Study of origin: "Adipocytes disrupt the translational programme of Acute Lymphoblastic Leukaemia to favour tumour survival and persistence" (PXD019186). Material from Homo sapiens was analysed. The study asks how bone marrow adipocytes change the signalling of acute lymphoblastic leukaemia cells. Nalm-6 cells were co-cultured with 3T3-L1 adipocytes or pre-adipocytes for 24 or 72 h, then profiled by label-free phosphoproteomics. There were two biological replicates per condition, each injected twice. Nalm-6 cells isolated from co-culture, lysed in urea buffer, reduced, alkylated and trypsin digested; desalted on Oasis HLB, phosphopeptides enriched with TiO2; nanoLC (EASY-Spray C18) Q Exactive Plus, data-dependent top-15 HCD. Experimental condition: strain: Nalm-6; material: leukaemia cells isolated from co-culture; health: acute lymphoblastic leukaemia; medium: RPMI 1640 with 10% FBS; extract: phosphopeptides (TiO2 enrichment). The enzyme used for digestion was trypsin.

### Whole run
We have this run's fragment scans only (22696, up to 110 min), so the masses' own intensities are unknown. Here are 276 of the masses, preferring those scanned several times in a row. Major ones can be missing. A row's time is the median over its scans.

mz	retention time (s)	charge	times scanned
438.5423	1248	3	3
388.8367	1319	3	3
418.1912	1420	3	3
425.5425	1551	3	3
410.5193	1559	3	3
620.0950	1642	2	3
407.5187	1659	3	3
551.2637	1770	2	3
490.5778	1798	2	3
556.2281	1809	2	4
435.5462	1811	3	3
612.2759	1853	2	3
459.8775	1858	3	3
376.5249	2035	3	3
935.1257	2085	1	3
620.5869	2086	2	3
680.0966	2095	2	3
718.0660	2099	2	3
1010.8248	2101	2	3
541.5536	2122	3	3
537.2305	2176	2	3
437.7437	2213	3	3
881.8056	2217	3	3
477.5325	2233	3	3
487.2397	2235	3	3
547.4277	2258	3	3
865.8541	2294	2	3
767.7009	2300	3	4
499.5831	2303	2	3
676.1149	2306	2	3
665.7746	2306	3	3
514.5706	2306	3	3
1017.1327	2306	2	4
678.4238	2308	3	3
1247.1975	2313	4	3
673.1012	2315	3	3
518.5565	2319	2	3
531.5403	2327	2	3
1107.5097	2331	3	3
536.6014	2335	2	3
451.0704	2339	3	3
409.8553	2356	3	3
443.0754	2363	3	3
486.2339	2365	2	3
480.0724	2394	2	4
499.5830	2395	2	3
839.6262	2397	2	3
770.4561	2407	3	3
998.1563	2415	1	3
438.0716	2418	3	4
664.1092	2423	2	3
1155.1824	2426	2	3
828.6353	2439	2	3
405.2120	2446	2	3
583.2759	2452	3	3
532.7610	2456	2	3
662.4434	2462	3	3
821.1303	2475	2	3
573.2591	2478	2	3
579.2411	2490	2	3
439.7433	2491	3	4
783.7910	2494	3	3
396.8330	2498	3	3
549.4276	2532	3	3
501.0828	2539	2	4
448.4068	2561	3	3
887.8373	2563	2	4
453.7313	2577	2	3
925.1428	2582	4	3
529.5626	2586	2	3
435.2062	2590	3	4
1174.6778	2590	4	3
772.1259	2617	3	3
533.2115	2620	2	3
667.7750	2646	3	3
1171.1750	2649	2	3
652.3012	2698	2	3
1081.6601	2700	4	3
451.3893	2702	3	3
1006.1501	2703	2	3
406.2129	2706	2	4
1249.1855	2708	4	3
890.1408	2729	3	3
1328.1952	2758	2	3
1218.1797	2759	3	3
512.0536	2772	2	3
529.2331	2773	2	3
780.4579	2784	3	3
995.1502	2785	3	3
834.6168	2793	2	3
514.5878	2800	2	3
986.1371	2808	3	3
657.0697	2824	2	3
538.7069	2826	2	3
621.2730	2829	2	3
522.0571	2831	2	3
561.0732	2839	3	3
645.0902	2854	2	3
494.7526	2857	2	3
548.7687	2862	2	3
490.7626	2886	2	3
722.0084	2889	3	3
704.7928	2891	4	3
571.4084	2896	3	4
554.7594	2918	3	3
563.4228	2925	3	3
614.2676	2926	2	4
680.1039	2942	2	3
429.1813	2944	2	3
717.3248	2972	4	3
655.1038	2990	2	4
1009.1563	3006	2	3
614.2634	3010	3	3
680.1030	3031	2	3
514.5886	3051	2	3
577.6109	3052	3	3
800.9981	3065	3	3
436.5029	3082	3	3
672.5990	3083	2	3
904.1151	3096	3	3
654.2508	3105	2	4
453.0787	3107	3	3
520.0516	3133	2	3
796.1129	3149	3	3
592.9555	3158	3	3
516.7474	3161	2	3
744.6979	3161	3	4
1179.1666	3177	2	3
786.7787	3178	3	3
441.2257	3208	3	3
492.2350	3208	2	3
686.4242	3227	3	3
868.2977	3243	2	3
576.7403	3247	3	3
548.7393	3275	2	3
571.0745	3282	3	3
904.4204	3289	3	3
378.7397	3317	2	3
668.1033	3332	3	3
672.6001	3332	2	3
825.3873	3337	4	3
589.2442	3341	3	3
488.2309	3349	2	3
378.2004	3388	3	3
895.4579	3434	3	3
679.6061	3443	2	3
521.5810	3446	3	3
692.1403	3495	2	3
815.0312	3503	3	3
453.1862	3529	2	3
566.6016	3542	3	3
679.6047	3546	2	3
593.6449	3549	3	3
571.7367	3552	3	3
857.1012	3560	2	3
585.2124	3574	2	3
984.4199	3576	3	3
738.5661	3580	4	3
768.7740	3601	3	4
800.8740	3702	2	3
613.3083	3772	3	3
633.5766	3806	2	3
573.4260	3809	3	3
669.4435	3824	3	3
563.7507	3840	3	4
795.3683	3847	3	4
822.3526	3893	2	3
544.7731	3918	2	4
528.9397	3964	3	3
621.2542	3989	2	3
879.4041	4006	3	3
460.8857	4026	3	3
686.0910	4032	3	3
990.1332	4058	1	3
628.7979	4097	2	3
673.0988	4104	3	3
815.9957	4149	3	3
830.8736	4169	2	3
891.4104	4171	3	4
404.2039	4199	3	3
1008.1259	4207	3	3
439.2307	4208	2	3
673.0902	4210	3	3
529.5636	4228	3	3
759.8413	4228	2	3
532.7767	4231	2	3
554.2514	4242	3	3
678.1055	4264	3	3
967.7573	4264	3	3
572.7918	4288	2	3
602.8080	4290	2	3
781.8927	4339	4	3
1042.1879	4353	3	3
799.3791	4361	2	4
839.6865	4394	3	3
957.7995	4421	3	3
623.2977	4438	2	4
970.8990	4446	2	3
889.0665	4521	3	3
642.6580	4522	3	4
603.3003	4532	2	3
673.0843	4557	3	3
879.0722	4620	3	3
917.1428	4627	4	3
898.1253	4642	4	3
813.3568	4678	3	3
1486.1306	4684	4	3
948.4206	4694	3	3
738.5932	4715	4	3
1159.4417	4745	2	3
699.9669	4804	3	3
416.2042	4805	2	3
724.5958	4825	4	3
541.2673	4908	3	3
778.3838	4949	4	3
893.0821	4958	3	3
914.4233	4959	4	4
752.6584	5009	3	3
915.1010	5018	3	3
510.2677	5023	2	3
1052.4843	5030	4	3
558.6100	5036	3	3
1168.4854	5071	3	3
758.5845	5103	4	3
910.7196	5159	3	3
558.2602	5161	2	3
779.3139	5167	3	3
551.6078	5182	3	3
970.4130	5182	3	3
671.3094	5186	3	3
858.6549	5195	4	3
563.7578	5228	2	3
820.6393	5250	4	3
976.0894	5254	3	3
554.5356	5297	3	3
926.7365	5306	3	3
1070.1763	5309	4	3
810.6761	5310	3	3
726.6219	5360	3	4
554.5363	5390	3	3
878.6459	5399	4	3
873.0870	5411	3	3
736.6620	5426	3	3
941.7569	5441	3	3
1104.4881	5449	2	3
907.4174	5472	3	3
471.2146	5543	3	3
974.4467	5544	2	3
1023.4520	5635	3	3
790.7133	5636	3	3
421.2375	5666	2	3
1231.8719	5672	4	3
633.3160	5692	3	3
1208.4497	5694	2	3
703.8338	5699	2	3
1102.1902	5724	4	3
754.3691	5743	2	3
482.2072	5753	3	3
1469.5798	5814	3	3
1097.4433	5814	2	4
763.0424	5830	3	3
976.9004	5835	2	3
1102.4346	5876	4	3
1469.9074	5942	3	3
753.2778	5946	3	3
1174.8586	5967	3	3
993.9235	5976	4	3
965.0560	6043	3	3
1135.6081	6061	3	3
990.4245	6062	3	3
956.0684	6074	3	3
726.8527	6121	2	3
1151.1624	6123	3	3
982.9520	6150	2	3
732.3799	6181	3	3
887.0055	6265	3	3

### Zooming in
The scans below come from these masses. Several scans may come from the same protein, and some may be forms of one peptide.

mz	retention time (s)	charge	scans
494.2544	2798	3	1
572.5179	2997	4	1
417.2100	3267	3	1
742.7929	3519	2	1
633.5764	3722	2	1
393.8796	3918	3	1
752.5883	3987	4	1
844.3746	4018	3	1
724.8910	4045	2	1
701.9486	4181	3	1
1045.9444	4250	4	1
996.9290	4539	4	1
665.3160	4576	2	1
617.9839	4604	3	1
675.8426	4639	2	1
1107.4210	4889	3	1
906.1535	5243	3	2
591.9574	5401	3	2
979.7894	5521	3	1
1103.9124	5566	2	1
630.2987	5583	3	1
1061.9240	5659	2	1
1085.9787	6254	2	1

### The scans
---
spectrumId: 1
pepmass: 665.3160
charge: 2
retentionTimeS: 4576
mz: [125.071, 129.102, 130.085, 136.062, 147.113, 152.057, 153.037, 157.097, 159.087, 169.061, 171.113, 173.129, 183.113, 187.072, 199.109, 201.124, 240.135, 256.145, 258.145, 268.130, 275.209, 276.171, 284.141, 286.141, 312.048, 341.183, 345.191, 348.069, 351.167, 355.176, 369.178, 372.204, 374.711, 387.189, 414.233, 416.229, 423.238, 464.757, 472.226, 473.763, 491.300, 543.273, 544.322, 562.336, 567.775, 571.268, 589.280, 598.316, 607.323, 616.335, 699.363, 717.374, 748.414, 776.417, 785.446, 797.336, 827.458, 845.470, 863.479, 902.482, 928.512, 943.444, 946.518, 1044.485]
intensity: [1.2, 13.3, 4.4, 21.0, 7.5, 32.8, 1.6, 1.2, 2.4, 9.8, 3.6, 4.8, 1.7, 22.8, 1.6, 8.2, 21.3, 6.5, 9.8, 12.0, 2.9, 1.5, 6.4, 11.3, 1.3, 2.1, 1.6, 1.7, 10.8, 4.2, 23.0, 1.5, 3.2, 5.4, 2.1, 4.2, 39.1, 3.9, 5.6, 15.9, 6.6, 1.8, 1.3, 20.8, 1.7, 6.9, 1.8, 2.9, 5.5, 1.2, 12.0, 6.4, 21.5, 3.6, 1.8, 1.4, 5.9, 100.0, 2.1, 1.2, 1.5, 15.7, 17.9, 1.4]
Hits:
#1 EGVTPWAS(ph)FKK - 99%
Marked peaks: y7-H3PO4 845.470, y7-H3PO4²⁺ 423.238, b4-H2O 369.178, b2 187.072, y6-H3PO4 748.414, y5-H3PO4 562.336, y8-H3PO4 946.518, y8-H3PO4²⁺ 473.763, y7 943.444, y1-H2O 129.102, b3-H2O 268.130, b3 286.141, a3 258.145, b2-H2O 169.061, internal VT 201.124, y1 147.113, y4-H2O 571.268, y4-H3PO4 491.300, internal PW-CO 256.145, internal PW 284.141, y7²⁺ 472.226, b4 387.189, internal VT-CO 173.129, y1-NH3 130.085, internal PWA 355.176, internal TP-CO 171.113, y6-H3PO4²⁺ 374.711, y2 275.209, y4 589.280, b10-H3PO4²⁺ 543.273, internal VT-H2O 183.113, internal TP 199.109, internal FK 276.171, internal PWAS(ph)FK 797.336, y8 1044.485, p-H3PO4²⁺ 616.335, internal GV 157.097

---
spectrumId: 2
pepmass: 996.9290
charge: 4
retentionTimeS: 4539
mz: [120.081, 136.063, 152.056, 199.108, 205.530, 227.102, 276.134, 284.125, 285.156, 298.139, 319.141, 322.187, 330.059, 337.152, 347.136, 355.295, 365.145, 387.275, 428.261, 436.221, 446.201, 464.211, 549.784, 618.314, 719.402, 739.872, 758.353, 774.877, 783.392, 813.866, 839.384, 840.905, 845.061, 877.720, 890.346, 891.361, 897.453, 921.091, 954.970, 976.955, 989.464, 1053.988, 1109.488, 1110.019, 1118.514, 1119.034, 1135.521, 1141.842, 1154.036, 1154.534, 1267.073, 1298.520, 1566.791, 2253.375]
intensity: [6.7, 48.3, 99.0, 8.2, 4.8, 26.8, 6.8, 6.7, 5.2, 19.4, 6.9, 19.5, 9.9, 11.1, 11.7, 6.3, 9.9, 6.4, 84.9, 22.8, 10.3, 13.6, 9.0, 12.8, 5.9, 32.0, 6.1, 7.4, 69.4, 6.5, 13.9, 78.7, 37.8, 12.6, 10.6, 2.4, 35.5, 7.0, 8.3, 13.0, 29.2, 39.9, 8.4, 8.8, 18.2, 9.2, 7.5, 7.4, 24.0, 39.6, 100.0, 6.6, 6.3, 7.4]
Hits: no confident match

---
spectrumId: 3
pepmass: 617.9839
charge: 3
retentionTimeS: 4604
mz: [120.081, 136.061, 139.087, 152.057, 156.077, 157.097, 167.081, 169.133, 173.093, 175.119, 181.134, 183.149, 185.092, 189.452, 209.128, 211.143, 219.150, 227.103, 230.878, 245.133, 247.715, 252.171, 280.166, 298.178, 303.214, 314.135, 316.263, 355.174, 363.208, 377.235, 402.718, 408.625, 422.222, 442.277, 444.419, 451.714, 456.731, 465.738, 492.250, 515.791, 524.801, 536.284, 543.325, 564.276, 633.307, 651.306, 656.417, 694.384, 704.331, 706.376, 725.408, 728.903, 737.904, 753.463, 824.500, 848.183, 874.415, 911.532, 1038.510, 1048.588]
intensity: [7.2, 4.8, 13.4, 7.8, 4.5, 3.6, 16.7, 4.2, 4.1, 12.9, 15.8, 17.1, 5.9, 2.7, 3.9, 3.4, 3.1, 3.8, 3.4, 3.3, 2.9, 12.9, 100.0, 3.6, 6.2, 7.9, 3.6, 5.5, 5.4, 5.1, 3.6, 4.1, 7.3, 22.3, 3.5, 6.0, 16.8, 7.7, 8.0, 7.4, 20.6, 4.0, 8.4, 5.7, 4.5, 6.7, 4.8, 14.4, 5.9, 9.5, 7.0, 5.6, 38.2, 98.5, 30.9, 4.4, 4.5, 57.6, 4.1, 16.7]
Hits:
#1 S(ph)PISPELHSAPLTPVAR - 80%
#2 SPIS(ph)PELHSAPLTPVAR - 20%
Marked peaks (first sequence): b3-H3PO4 280.166, y7 753.463, y9 911.532, y14²⁺ 737.904, y8 824.500, y4 442.277, y10²⁺ 524.801, internal PI-CO 183.149, y10 1048.588, b2-H3PO4 167.081, y13²⁺ 694.384, y1 175.119, b7-H3PO4 706.376, y5 543.325, internal SPE 314.135, b9-H3PO4²⁺ 465.738, y10-H2O²⁺ 515.791, b8-H3PO4²⁺ 422.222, internal SP 185.092, internal PELHS 564.276, y14-H2O²⁺ 728.903, y7²⁺ 377.235, internal PE 227.103, internal PIS 298.178, internal SP-CO 157.097, internal PI 211.143

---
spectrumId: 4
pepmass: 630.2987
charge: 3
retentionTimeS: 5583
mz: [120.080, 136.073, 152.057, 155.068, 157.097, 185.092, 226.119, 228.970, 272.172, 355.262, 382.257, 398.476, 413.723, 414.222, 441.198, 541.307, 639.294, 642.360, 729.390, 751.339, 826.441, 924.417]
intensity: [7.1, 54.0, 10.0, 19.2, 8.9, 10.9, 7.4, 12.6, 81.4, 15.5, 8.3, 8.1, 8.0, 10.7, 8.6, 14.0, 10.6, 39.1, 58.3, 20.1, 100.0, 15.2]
Hits:
#1 GPASQFYITPSTSLS(ph)PR - 85%
#2 GPASQFYITPSTS(ph)LSPR - 5%
Marked peaks (first sequence): y8-H3PO4 826.441, y2 272.172, y7-H3PO4 729.390, imm(Y) 136.073, y6-H3PO4 642.360, b7 751.339, y8 924.417, y5-H3PO4 541.307, internal PS 185.092, y5 639.294, internal PS-CO 157.097, y8-H3PO4²⁺ 413.723, b3 226.119, imm(F) 120.080

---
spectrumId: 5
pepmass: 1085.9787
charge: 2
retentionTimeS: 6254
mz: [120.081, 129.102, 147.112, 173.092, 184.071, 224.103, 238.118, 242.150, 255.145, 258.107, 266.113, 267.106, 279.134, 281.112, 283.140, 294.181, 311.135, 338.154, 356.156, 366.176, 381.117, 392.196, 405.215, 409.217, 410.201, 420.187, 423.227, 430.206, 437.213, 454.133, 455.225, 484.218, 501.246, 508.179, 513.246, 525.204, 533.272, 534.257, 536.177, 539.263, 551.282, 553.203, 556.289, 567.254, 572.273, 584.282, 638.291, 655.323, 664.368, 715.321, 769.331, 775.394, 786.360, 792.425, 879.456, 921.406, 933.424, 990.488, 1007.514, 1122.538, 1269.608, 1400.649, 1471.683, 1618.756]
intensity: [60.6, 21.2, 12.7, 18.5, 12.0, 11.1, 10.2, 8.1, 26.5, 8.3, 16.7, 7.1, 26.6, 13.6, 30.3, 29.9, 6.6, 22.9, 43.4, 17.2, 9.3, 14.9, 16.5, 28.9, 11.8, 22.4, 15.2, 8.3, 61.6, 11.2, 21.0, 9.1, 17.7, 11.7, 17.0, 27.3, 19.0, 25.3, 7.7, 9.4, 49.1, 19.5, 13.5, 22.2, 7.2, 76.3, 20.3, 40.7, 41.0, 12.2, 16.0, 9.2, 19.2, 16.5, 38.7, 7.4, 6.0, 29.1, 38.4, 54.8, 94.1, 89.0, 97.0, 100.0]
Hits:
#1 ATS(ph)NVFAMFDQSQIQEFK - 95%
Marked peaks: y13 1618.756, y12 1471.683, y10 1269.608, y11 1400.649, imm(F) 120.081, y9 1122.538, y4 551.282, b4-H3PO4 356.156, y5 664.368, y7 879.456, y8 1007.514, y2 294.181, y8-NH3 990.488, a5 525.204, y4-NH3 534.257, y1-H2O 129.102, b5-H3PO4 455.225, b5 553.203, y4-H2O 533.272, b2 173.092, y3-H2O 405.215, y6 792.425, y3 423.227, y1 147.112, b4 454.133, internal S(ph)NV 381.117, y6-NH3 775.394, internal QE 258.107, internal QI 242.150, b5-NH3 536.177

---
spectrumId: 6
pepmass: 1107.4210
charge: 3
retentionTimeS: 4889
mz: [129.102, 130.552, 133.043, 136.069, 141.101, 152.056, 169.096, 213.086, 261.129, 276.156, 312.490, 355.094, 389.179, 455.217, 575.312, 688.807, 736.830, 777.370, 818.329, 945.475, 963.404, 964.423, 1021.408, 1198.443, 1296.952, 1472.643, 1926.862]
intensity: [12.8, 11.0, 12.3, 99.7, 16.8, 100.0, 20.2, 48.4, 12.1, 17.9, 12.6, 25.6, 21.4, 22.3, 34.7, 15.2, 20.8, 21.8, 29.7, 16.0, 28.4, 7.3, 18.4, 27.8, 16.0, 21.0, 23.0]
Hits:
#1 APYQENDGYC(cam)PDLELS(ph)DS(ph)EAESDGNKEK - 40%
#2 APYQENDGY(ph)C(cam)PDLELSDS(ph)EAESDGNKEK - 10%
#3 APYQENDGY(ph)C(cam)PDLELS(ph)DSEAESDGNKEK - 5%
Marked peaks (first sequence): y5 575.312, b7 818.329, b10 1198.443, y7 777.370, internal PYQ 389.179, b2 169.096, y2 276.156, a2 141.101, y1-H2O 129.102, imm(C(cam)) 133.043

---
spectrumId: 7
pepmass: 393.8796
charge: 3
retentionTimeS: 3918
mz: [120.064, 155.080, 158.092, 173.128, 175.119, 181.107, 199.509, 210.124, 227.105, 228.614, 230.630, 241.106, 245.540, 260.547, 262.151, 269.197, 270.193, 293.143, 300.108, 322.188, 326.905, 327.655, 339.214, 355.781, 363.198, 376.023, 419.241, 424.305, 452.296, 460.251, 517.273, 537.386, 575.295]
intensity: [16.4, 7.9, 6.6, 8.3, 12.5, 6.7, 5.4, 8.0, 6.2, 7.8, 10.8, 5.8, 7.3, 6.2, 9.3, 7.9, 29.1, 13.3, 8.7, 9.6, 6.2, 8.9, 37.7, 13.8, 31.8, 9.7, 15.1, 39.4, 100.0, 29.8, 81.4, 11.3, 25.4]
Hits:
#1 RLS(ph)IIGPTSR - 99%
Marked peaks: b4-H3PO4 452.296, y5 517.273, b3-H3PO4 339.214, y3 363.198, y4 460.251, b2 270.193, y1 175.119, y4²⁺ 230.630, y2 262.151, internal GP 155.080, y1-NH3 158.092

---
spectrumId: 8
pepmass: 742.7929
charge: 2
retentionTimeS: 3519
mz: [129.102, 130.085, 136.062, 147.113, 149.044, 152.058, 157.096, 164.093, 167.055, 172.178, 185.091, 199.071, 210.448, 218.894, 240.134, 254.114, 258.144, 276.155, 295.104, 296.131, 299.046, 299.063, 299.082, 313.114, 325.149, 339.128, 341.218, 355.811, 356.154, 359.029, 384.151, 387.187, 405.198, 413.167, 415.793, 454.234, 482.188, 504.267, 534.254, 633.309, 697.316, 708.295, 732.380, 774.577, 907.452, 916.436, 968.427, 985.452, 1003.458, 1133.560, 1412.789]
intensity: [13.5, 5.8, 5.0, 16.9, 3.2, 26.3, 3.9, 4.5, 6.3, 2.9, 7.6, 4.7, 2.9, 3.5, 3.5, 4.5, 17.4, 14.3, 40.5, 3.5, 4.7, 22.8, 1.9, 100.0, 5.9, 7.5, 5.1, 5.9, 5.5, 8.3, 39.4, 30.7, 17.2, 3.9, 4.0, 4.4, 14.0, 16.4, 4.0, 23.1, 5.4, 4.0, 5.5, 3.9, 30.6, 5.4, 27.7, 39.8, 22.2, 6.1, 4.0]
Hits:
#1 (pyro)-QSNASS(ph)DVEVEEK - 90%
#2 (pyro)-QSNAS(ph)SDVEVEEK - 5%
Marked peaks (first sequence): b3 313.114, b3-H2O 295.104, b4 384.151, y3-H2O 387.187, y5 633.309, y9-H3PO4 1003.458, y2-H2O 258.144, y3 405.198, y1 147.113, y4 504.267, y2 276.155, y1-H2O 129.102, y1-NH3 130.085, a4 356.154, y6 732.380, b2 199.071

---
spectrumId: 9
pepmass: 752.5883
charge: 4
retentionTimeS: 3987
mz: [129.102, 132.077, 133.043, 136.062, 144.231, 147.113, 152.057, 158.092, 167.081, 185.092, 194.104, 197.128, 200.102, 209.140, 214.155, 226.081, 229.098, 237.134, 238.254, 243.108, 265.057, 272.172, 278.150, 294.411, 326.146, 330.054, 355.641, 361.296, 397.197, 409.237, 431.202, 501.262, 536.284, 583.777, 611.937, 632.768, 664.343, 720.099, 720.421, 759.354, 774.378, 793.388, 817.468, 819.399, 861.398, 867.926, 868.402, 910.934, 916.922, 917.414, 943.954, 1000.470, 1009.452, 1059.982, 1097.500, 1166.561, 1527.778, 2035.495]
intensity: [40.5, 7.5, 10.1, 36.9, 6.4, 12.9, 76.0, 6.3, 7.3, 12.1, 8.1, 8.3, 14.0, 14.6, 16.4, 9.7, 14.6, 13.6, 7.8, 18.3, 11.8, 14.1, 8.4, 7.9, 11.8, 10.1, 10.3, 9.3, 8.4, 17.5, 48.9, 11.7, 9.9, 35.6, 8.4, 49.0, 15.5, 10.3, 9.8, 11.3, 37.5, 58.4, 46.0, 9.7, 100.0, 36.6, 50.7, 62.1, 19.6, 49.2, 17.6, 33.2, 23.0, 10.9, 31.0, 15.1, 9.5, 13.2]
Hits:
#1 HVIADQEVMETNRVES(ph)VEPSENEASK - 50%
#2 HVIADQEVMET(ph)NRVESVEPSENEASK - 40%
Marked peaks (first sequence): y8 861.398, b16-H3PO4²⁺ 910.934, b7 793.388, y8²⁺ 431.202, y1-H2O 129.102, b17²⁺ 1009.452, y17-H3PO4²⁺ 943.954, b6 664.343, a2 209.140, b2 237.134, y1 147.113, b5 536.284, b7²⁺ 397.197

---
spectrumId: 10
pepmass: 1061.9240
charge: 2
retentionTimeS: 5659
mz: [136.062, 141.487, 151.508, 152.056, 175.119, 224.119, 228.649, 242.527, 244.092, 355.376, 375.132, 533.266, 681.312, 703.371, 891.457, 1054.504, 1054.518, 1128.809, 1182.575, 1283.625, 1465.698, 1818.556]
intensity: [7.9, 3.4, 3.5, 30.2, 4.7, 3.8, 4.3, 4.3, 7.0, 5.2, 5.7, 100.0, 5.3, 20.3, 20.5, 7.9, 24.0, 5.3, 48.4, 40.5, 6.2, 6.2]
Hits:
#1 SSS(ph)MS(ph)SLTGAYTSGIPSSSR - 20%
#2 SS(ph)SMS(ph)SLTGAYTSGIPSSSR - 15%
#3 SSS(ph)MSS(ph)LTGAYTSGIPSSSR - 15%
#4 S(ph)SSMS(ph)SLTGAYTSGIPSSSR - 15%
Marked peaks (first sequence): y5 533.266, y12 1182.575, y13 1283.625, y10 1054.518, y9 891.457, y7 703.371, b3-H3PO4 244.092, b4-H3PO4 375.132, y1 175.119

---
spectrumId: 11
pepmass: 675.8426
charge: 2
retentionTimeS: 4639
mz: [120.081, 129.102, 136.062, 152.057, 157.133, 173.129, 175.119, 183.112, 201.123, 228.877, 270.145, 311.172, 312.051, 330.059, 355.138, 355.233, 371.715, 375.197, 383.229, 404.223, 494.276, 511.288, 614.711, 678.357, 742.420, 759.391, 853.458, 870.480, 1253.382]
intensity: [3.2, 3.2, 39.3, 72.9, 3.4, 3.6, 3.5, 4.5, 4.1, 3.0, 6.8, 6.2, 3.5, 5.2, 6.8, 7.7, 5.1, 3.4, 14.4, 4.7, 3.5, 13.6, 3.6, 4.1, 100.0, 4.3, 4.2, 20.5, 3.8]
Hits:
#1 SLS(ph)LQPQLTQR - 90%
#2 S(ph)LSLQPQLTQR - 10%
Marked peaks (first sequence): y6 742.420, y7 870.480, b4-H3PO4 383.229, b5-H3PO4 511.288, b3-H3PO4 270.145, y6²⁺ 371.715, y3 404.223, b2-H2O 183.112, y7-NH3 853.458, b2 201.123, a2 173.129, y1 175.119

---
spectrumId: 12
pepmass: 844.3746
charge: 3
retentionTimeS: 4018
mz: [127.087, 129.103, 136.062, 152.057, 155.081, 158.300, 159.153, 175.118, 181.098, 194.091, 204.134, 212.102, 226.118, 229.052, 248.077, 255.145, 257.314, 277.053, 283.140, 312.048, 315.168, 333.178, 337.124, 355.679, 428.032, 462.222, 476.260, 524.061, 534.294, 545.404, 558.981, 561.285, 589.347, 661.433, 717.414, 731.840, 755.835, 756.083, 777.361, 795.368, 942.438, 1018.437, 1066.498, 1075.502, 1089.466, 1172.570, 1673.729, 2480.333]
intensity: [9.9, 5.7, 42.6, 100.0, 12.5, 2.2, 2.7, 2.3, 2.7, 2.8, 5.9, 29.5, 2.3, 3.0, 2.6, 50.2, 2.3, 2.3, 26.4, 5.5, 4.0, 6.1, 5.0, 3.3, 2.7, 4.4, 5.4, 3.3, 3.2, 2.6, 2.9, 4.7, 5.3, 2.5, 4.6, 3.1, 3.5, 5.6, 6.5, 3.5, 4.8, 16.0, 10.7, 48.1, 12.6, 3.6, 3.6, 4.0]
Hits: unknown

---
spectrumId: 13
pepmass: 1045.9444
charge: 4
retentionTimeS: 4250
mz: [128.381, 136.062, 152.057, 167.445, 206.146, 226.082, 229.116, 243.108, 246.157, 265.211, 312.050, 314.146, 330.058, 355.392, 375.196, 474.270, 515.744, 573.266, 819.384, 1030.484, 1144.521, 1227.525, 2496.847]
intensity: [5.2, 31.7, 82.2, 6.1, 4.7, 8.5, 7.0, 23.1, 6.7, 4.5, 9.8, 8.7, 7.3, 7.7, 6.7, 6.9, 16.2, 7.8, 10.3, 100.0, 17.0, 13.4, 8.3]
Hits:
#1 NQATSATSEKDNDDDQS(ph)DKGTYTIELENPNSEEVEAR - 20%
#2 NQATSATS(ph)EKDNDDDQSDKGTYTIELENPNSEEVEAR - 20%
#3 NQATSATSEKDNDDDQSDKGTYT(ph)IELENPNSEEVEAR - 10%
#4 NQATSATSEKDNDDDQSDKGT(ph)YTIELENPNSEEVEAR - 10%
Marked peaks (first sequence): y9 1030.484, b2 243.108, y10 1144.521, y9²⁺ 515.744, y7 819.384, b3 314.146, b2-NH3 226.082, b6 573.266, y4 474.270, y3 375.196, y2 246.157

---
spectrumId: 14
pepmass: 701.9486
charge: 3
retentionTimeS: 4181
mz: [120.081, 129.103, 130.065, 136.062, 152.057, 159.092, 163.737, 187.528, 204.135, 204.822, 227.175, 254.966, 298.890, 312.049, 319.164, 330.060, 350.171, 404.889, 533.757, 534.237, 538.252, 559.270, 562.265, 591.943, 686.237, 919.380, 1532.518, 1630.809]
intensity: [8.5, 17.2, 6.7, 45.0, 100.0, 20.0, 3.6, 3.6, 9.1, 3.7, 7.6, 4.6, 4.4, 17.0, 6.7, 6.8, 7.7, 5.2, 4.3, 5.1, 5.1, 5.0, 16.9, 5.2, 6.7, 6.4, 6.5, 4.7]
Hits:
#1 KSS(ph)TSDWPTDNQDGWDGK - 25%
#2 KS(ph)STSDWPTDNQDGWDGK - 25%
#3 KSSTS(ph)DWPTDNQDGWDGK - 20%
#4 KSST(ph)SDWPTDNQDGWDGK - 15%
Marked peaks (first sequence): imm(W) 159.092, y1-H2O 129.103, y5 562.265, y2 204.135, b6 686.237, y3 319.164, y8 919.380

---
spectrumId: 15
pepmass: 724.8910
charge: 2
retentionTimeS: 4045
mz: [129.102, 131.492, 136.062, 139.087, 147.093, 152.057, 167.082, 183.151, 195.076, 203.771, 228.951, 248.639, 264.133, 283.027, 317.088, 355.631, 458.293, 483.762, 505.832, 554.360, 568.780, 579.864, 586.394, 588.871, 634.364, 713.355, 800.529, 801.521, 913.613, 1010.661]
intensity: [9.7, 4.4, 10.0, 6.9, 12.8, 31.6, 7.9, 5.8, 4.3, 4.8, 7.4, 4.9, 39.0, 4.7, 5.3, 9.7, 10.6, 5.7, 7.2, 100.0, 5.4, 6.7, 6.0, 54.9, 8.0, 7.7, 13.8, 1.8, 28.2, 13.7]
Hits:
#1 SSS(ph)PPILTKPTLK - 90%
Marked peaks: y10²⁺ 554.360, y11-H3PO4²⁺ 588.871, y8 913.613, y7 800.529, y9 1010.661, y4 458.293, y1-H2O 129.102, y9²⁺ 505.832, y5 586.394

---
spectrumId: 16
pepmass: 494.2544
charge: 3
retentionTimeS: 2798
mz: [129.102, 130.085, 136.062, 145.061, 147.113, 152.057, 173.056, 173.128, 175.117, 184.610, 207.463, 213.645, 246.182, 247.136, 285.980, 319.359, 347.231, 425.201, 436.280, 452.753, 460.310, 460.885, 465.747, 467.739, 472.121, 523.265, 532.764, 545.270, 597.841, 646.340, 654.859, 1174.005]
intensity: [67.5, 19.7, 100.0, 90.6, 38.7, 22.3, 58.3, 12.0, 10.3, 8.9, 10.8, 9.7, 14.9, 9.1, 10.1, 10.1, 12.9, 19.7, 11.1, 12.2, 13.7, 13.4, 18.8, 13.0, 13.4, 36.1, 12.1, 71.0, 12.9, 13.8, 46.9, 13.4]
Hits: none found

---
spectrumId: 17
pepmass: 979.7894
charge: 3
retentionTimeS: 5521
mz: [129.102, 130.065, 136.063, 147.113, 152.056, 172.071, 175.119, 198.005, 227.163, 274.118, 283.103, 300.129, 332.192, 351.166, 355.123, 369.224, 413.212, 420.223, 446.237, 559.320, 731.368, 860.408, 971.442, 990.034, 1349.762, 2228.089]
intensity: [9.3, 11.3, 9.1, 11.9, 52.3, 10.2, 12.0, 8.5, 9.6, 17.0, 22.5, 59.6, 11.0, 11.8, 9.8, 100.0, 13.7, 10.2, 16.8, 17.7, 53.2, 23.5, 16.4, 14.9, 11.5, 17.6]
Hits:
#1 NGQLSTINGVAEQDELS(ph)LQEGDLNGQK - 60%
#2 NGQLST(ph)INGVAEQDELSLQEGDLNGQK - 15%
#3 NGQLS(ph)TINGVAEQDELSLQEGDLNGQK - 10%
Marked peaks (first sequence): b3 300.129, y7 731.368, y8 860.408, b3-NH3 283.103, y5 559.320, y4 446.237, y9-NH3 971.442, b4 413.212, y1 147.113, y3 332.192, b2 172.071, y1-H2O 129.102

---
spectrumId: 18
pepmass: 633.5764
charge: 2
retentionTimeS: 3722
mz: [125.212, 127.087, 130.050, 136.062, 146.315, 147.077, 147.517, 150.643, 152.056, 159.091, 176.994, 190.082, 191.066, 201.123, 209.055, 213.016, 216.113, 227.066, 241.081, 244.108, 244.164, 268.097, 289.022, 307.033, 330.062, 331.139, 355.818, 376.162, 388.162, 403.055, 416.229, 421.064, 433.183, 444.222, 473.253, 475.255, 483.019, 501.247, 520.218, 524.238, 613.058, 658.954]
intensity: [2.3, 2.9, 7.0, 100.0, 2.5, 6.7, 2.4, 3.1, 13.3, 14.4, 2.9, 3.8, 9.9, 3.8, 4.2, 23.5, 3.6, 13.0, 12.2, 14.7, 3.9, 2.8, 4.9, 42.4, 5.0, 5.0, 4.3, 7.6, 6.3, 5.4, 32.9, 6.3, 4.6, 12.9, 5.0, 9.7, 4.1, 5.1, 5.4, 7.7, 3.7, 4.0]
Hits: none found

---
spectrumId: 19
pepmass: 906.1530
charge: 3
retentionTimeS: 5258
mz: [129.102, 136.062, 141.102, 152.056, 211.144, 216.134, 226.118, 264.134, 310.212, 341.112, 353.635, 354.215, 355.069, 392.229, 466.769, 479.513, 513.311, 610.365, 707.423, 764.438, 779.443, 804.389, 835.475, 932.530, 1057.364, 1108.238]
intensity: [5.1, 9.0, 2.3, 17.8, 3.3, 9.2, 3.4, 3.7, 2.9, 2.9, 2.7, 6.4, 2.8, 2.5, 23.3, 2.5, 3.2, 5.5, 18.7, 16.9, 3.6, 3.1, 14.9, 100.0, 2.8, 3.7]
Hits:
#1 SKS(ph)PPKVPIVIQDDSLPAGPPPQIR - 80%
Marked peaks: y9 932.530, y9²⁺ 466.769, y6 707.423, y7 764.438, y8 835.475, b2 216.134, y6²⁺ 354.215, y5 610.365, internal PQ 226.118, internal PI 211.144, y4 513.311, b7 804.389, internal VPI 310.212

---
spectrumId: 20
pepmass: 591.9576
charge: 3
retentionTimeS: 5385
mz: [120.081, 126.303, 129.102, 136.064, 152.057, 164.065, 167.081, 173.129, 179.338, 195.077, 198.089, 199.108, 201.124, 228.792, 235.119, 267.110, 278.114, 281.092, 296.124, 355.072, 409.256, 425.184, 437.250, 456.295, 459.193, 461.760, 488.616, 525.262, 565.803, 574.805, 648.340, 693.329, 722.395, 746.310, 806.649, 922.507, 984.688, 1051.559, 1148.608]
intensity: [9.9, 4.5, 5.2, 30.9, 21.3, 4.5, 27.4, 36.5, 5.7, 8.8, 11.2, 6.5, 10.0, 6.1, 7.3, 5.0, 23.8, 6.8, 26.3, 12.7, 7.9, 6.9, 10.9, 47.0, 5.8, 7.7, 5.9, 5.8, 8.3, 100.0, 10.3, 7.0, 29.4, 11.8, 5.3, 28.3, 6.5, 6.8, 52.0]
Hits:
#1 LS(ph)PTFPESIEHPLAR - 85%
#2 LSPT(ph)FPESIEHPLAR - 10%
Marked peaks (first sequence): y10²⁺ 574.805, y10 1148.608, y4 456.295, internal SI-CO 173.129, y6 722.395, y8 922.507, y11²⁺ 648.340, internal SI 201.124, imm(F) 120.081, y10-H2O²⁺ 565.803, y8²⁺ 461.760, internal HP 235.119, b2 281.092, y9 1051.559, internal PT 199.108, internal EH 267.110

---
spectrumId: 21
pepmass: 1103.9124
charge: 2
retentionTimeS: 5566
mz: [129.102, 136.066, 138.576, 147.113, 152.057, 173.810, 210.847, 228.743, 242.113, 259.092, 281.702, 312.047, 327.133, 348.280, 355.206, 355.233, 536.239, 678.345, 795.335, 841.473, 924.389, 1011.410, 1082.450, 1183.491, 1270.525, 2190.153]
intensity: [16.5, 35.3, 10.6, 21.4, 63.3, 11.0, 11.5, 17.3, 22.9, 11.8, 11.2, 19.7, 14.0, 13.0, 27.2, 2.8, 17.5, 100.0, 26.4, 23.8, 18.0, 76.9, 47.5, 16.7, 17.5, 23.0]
Hits:
#1 SATLS(ph)S(ph)TESTASEMQEEMK - 15%
#2 SAT(ph)LSS(ph)TESTASEMQEEMK - 15%
#3 SAT(ph)LS(ph)STESTASEMQEEMK - 15%
#4 S(ph)ATLS(ph)STESTASEMQEEMK - 10%
Marked peaks (first sequence): y8 1011.410, y9 1082.450, y6 795.335, b3-H2O 242.113, y1 147.113, y7 924.389, y4 536.239, y11 1270.525, y10 1183.491, y1-H2O 129.102

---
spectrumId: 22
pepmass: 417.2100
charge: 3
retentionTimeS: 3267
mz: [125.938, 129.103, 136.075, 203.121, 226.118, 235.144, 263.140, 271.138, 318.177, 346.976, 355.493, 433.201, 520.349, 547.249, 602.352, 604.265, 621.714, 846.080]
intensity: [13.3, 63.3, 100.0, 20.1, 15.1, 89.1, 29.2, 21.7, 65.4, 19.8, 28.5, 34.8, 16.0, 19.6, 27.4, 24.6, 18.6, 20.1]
Hits:
#1 AVFQKENEER - 45%
Marked peaks: b3 318.177, y3 433.201, y4 547.249

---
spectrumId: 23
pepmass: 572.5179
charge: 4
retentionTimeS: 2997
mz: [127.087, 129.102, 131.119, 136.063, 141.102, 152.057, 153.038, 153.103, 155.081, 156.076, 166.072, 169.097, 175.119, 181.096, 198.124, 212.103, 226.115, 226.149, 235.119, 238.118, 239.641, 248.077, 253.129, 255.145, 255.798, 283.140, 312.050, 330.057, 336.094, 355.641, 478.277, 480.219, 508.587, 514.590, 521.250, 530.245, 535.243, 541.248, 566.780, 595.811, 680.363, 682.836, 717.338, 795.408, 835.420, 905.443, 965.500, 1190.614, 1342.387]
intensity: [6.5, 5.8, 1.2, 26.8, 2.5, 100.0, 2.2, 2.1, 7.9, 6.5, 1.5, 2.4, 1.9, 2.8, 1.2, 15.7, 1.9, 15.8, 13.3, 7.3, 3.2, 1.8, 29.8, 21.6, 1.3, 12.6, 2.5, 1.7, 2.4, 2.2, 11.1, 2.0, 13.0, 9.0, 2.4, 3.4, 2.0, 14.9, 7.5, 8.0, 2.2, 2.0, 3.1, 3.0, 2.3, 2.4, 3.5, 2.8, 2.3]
Hits:
#1 GPGAPAS(ph)PSASHPQGLDTTPKPH - 95%
Marked peaks: y2 253.129, a4 255.145, b3 212.103, y2-H2O 235.119, b4 283.140, y4 478.277, y11²⁺ 595.811, b2 155.081, y1 156.076, a2 127.087, y9 965.500, y4²⁺ 239.641, y7 795.408, y11 1190.614, y18-H3PO4²⁺ 905.443, internal PAS(ph) 336.094, y16²⁺ 835.420, y6 680.363, internal PSASH 480.219

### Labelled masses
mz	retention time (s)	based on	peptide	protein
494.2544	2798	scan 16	unlabelled	-
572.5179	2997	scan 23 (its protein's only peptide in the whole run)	GPGAPAS(ph)PSASHPQGLDTTPKPH	ARHGAP4 (rests on one peptide)
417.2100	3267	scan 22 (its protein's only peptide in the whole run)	AVFQKENEER (only a guess)	SPINK5 (or a close relative), if the peptide is right (rests on one peptide)
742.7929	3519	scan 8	(pyro)-QSNASS(ph)DVEVEEK (site uncertain)	PSIP1
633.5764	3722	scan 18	unlabelled	-
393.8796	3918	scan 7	RLS(ph)IIGPTSR	MAP3K2
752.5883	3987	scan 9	HVIADQEVMETNRVES(ph)VEPSENEASK (site uncertain)	PNN
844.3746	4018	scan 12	unlabelled	-
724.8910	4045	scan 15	SSS(ph)PPILTKPTLK	KAT6A
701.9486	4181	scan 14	KSS(ph)TSDWPTDNQDGWDGK (site uncertain)	KAT6A
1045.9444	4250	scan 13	NQATSATSEKDNDDDQS(ph)DKGTYTIELENPNSEEVEAR (only a guess)	CEP170, if the peptide is right
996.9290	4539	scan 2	unlabelled	-
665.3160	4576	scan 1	EGVTPWAS(ph)FKK	AKAP12
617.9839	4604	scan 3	S(ph)PISPELHSAPLTPVAR (site uncertain)	KANSL1
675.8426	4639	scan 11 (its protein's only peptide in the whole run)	SLS(ph)LQPQLTQR (site uncertain)	TBXA2R (rests on one peptide)
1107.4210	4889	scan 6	APYQENDGYC(cam)PDLELS(ph)DS(ph)EAESDGNKEK (only a guess)	JADE3, if the peptide is right
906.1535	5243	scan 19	SKS(ph)PPKVPIVIQDDSLPAGPPPQIR (uncertain)	SZRD1, if the peptide is right
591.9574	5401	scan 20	LS(ph)PTFPESIEHPLAR (site uncertain)	MEX3C
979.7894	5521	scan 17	NGQLSTINGVAEQDELS(ph)LQEGDLNGQK (site uncertain)	AKAP12
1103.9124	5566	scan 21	SATLS(ph)S(ph)TESTASEMQEEMK (only a guess)	AKAP12, if the peptide is right
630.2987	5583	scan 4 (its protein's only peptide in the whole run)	GPASQFYITPSTSLS(ph)PR (site uncertain)	YLPM1 (rests on one peptide)
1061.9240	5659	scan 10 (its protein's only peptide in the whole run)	SSS(ph)MS(ph)SLTGAYTSGIPSSSR (only a guess)	POM121C, if the peptide is right (rests on one peptide)
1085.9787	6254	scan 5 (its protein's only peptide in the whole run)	ATS(ph)NVFAMFDQSQIQEFK	MYL9 (or a close relative) (rests on one peptide)

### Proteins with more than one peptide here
- Scans 1 and 17: 2 peptides of A-kinase anchor protein 12 (AKAP12, Q02952). These scans cover residues 59-85 and 605-615 of its 1782 residues. Scan 21 may belong here too.
- Scans 14 and 15: 2 peptides of Histone acetyltransferase KAT6A (KAT6A, Q92794). These scans cover residues 446-463 and 999-1011 of its 2004 residues.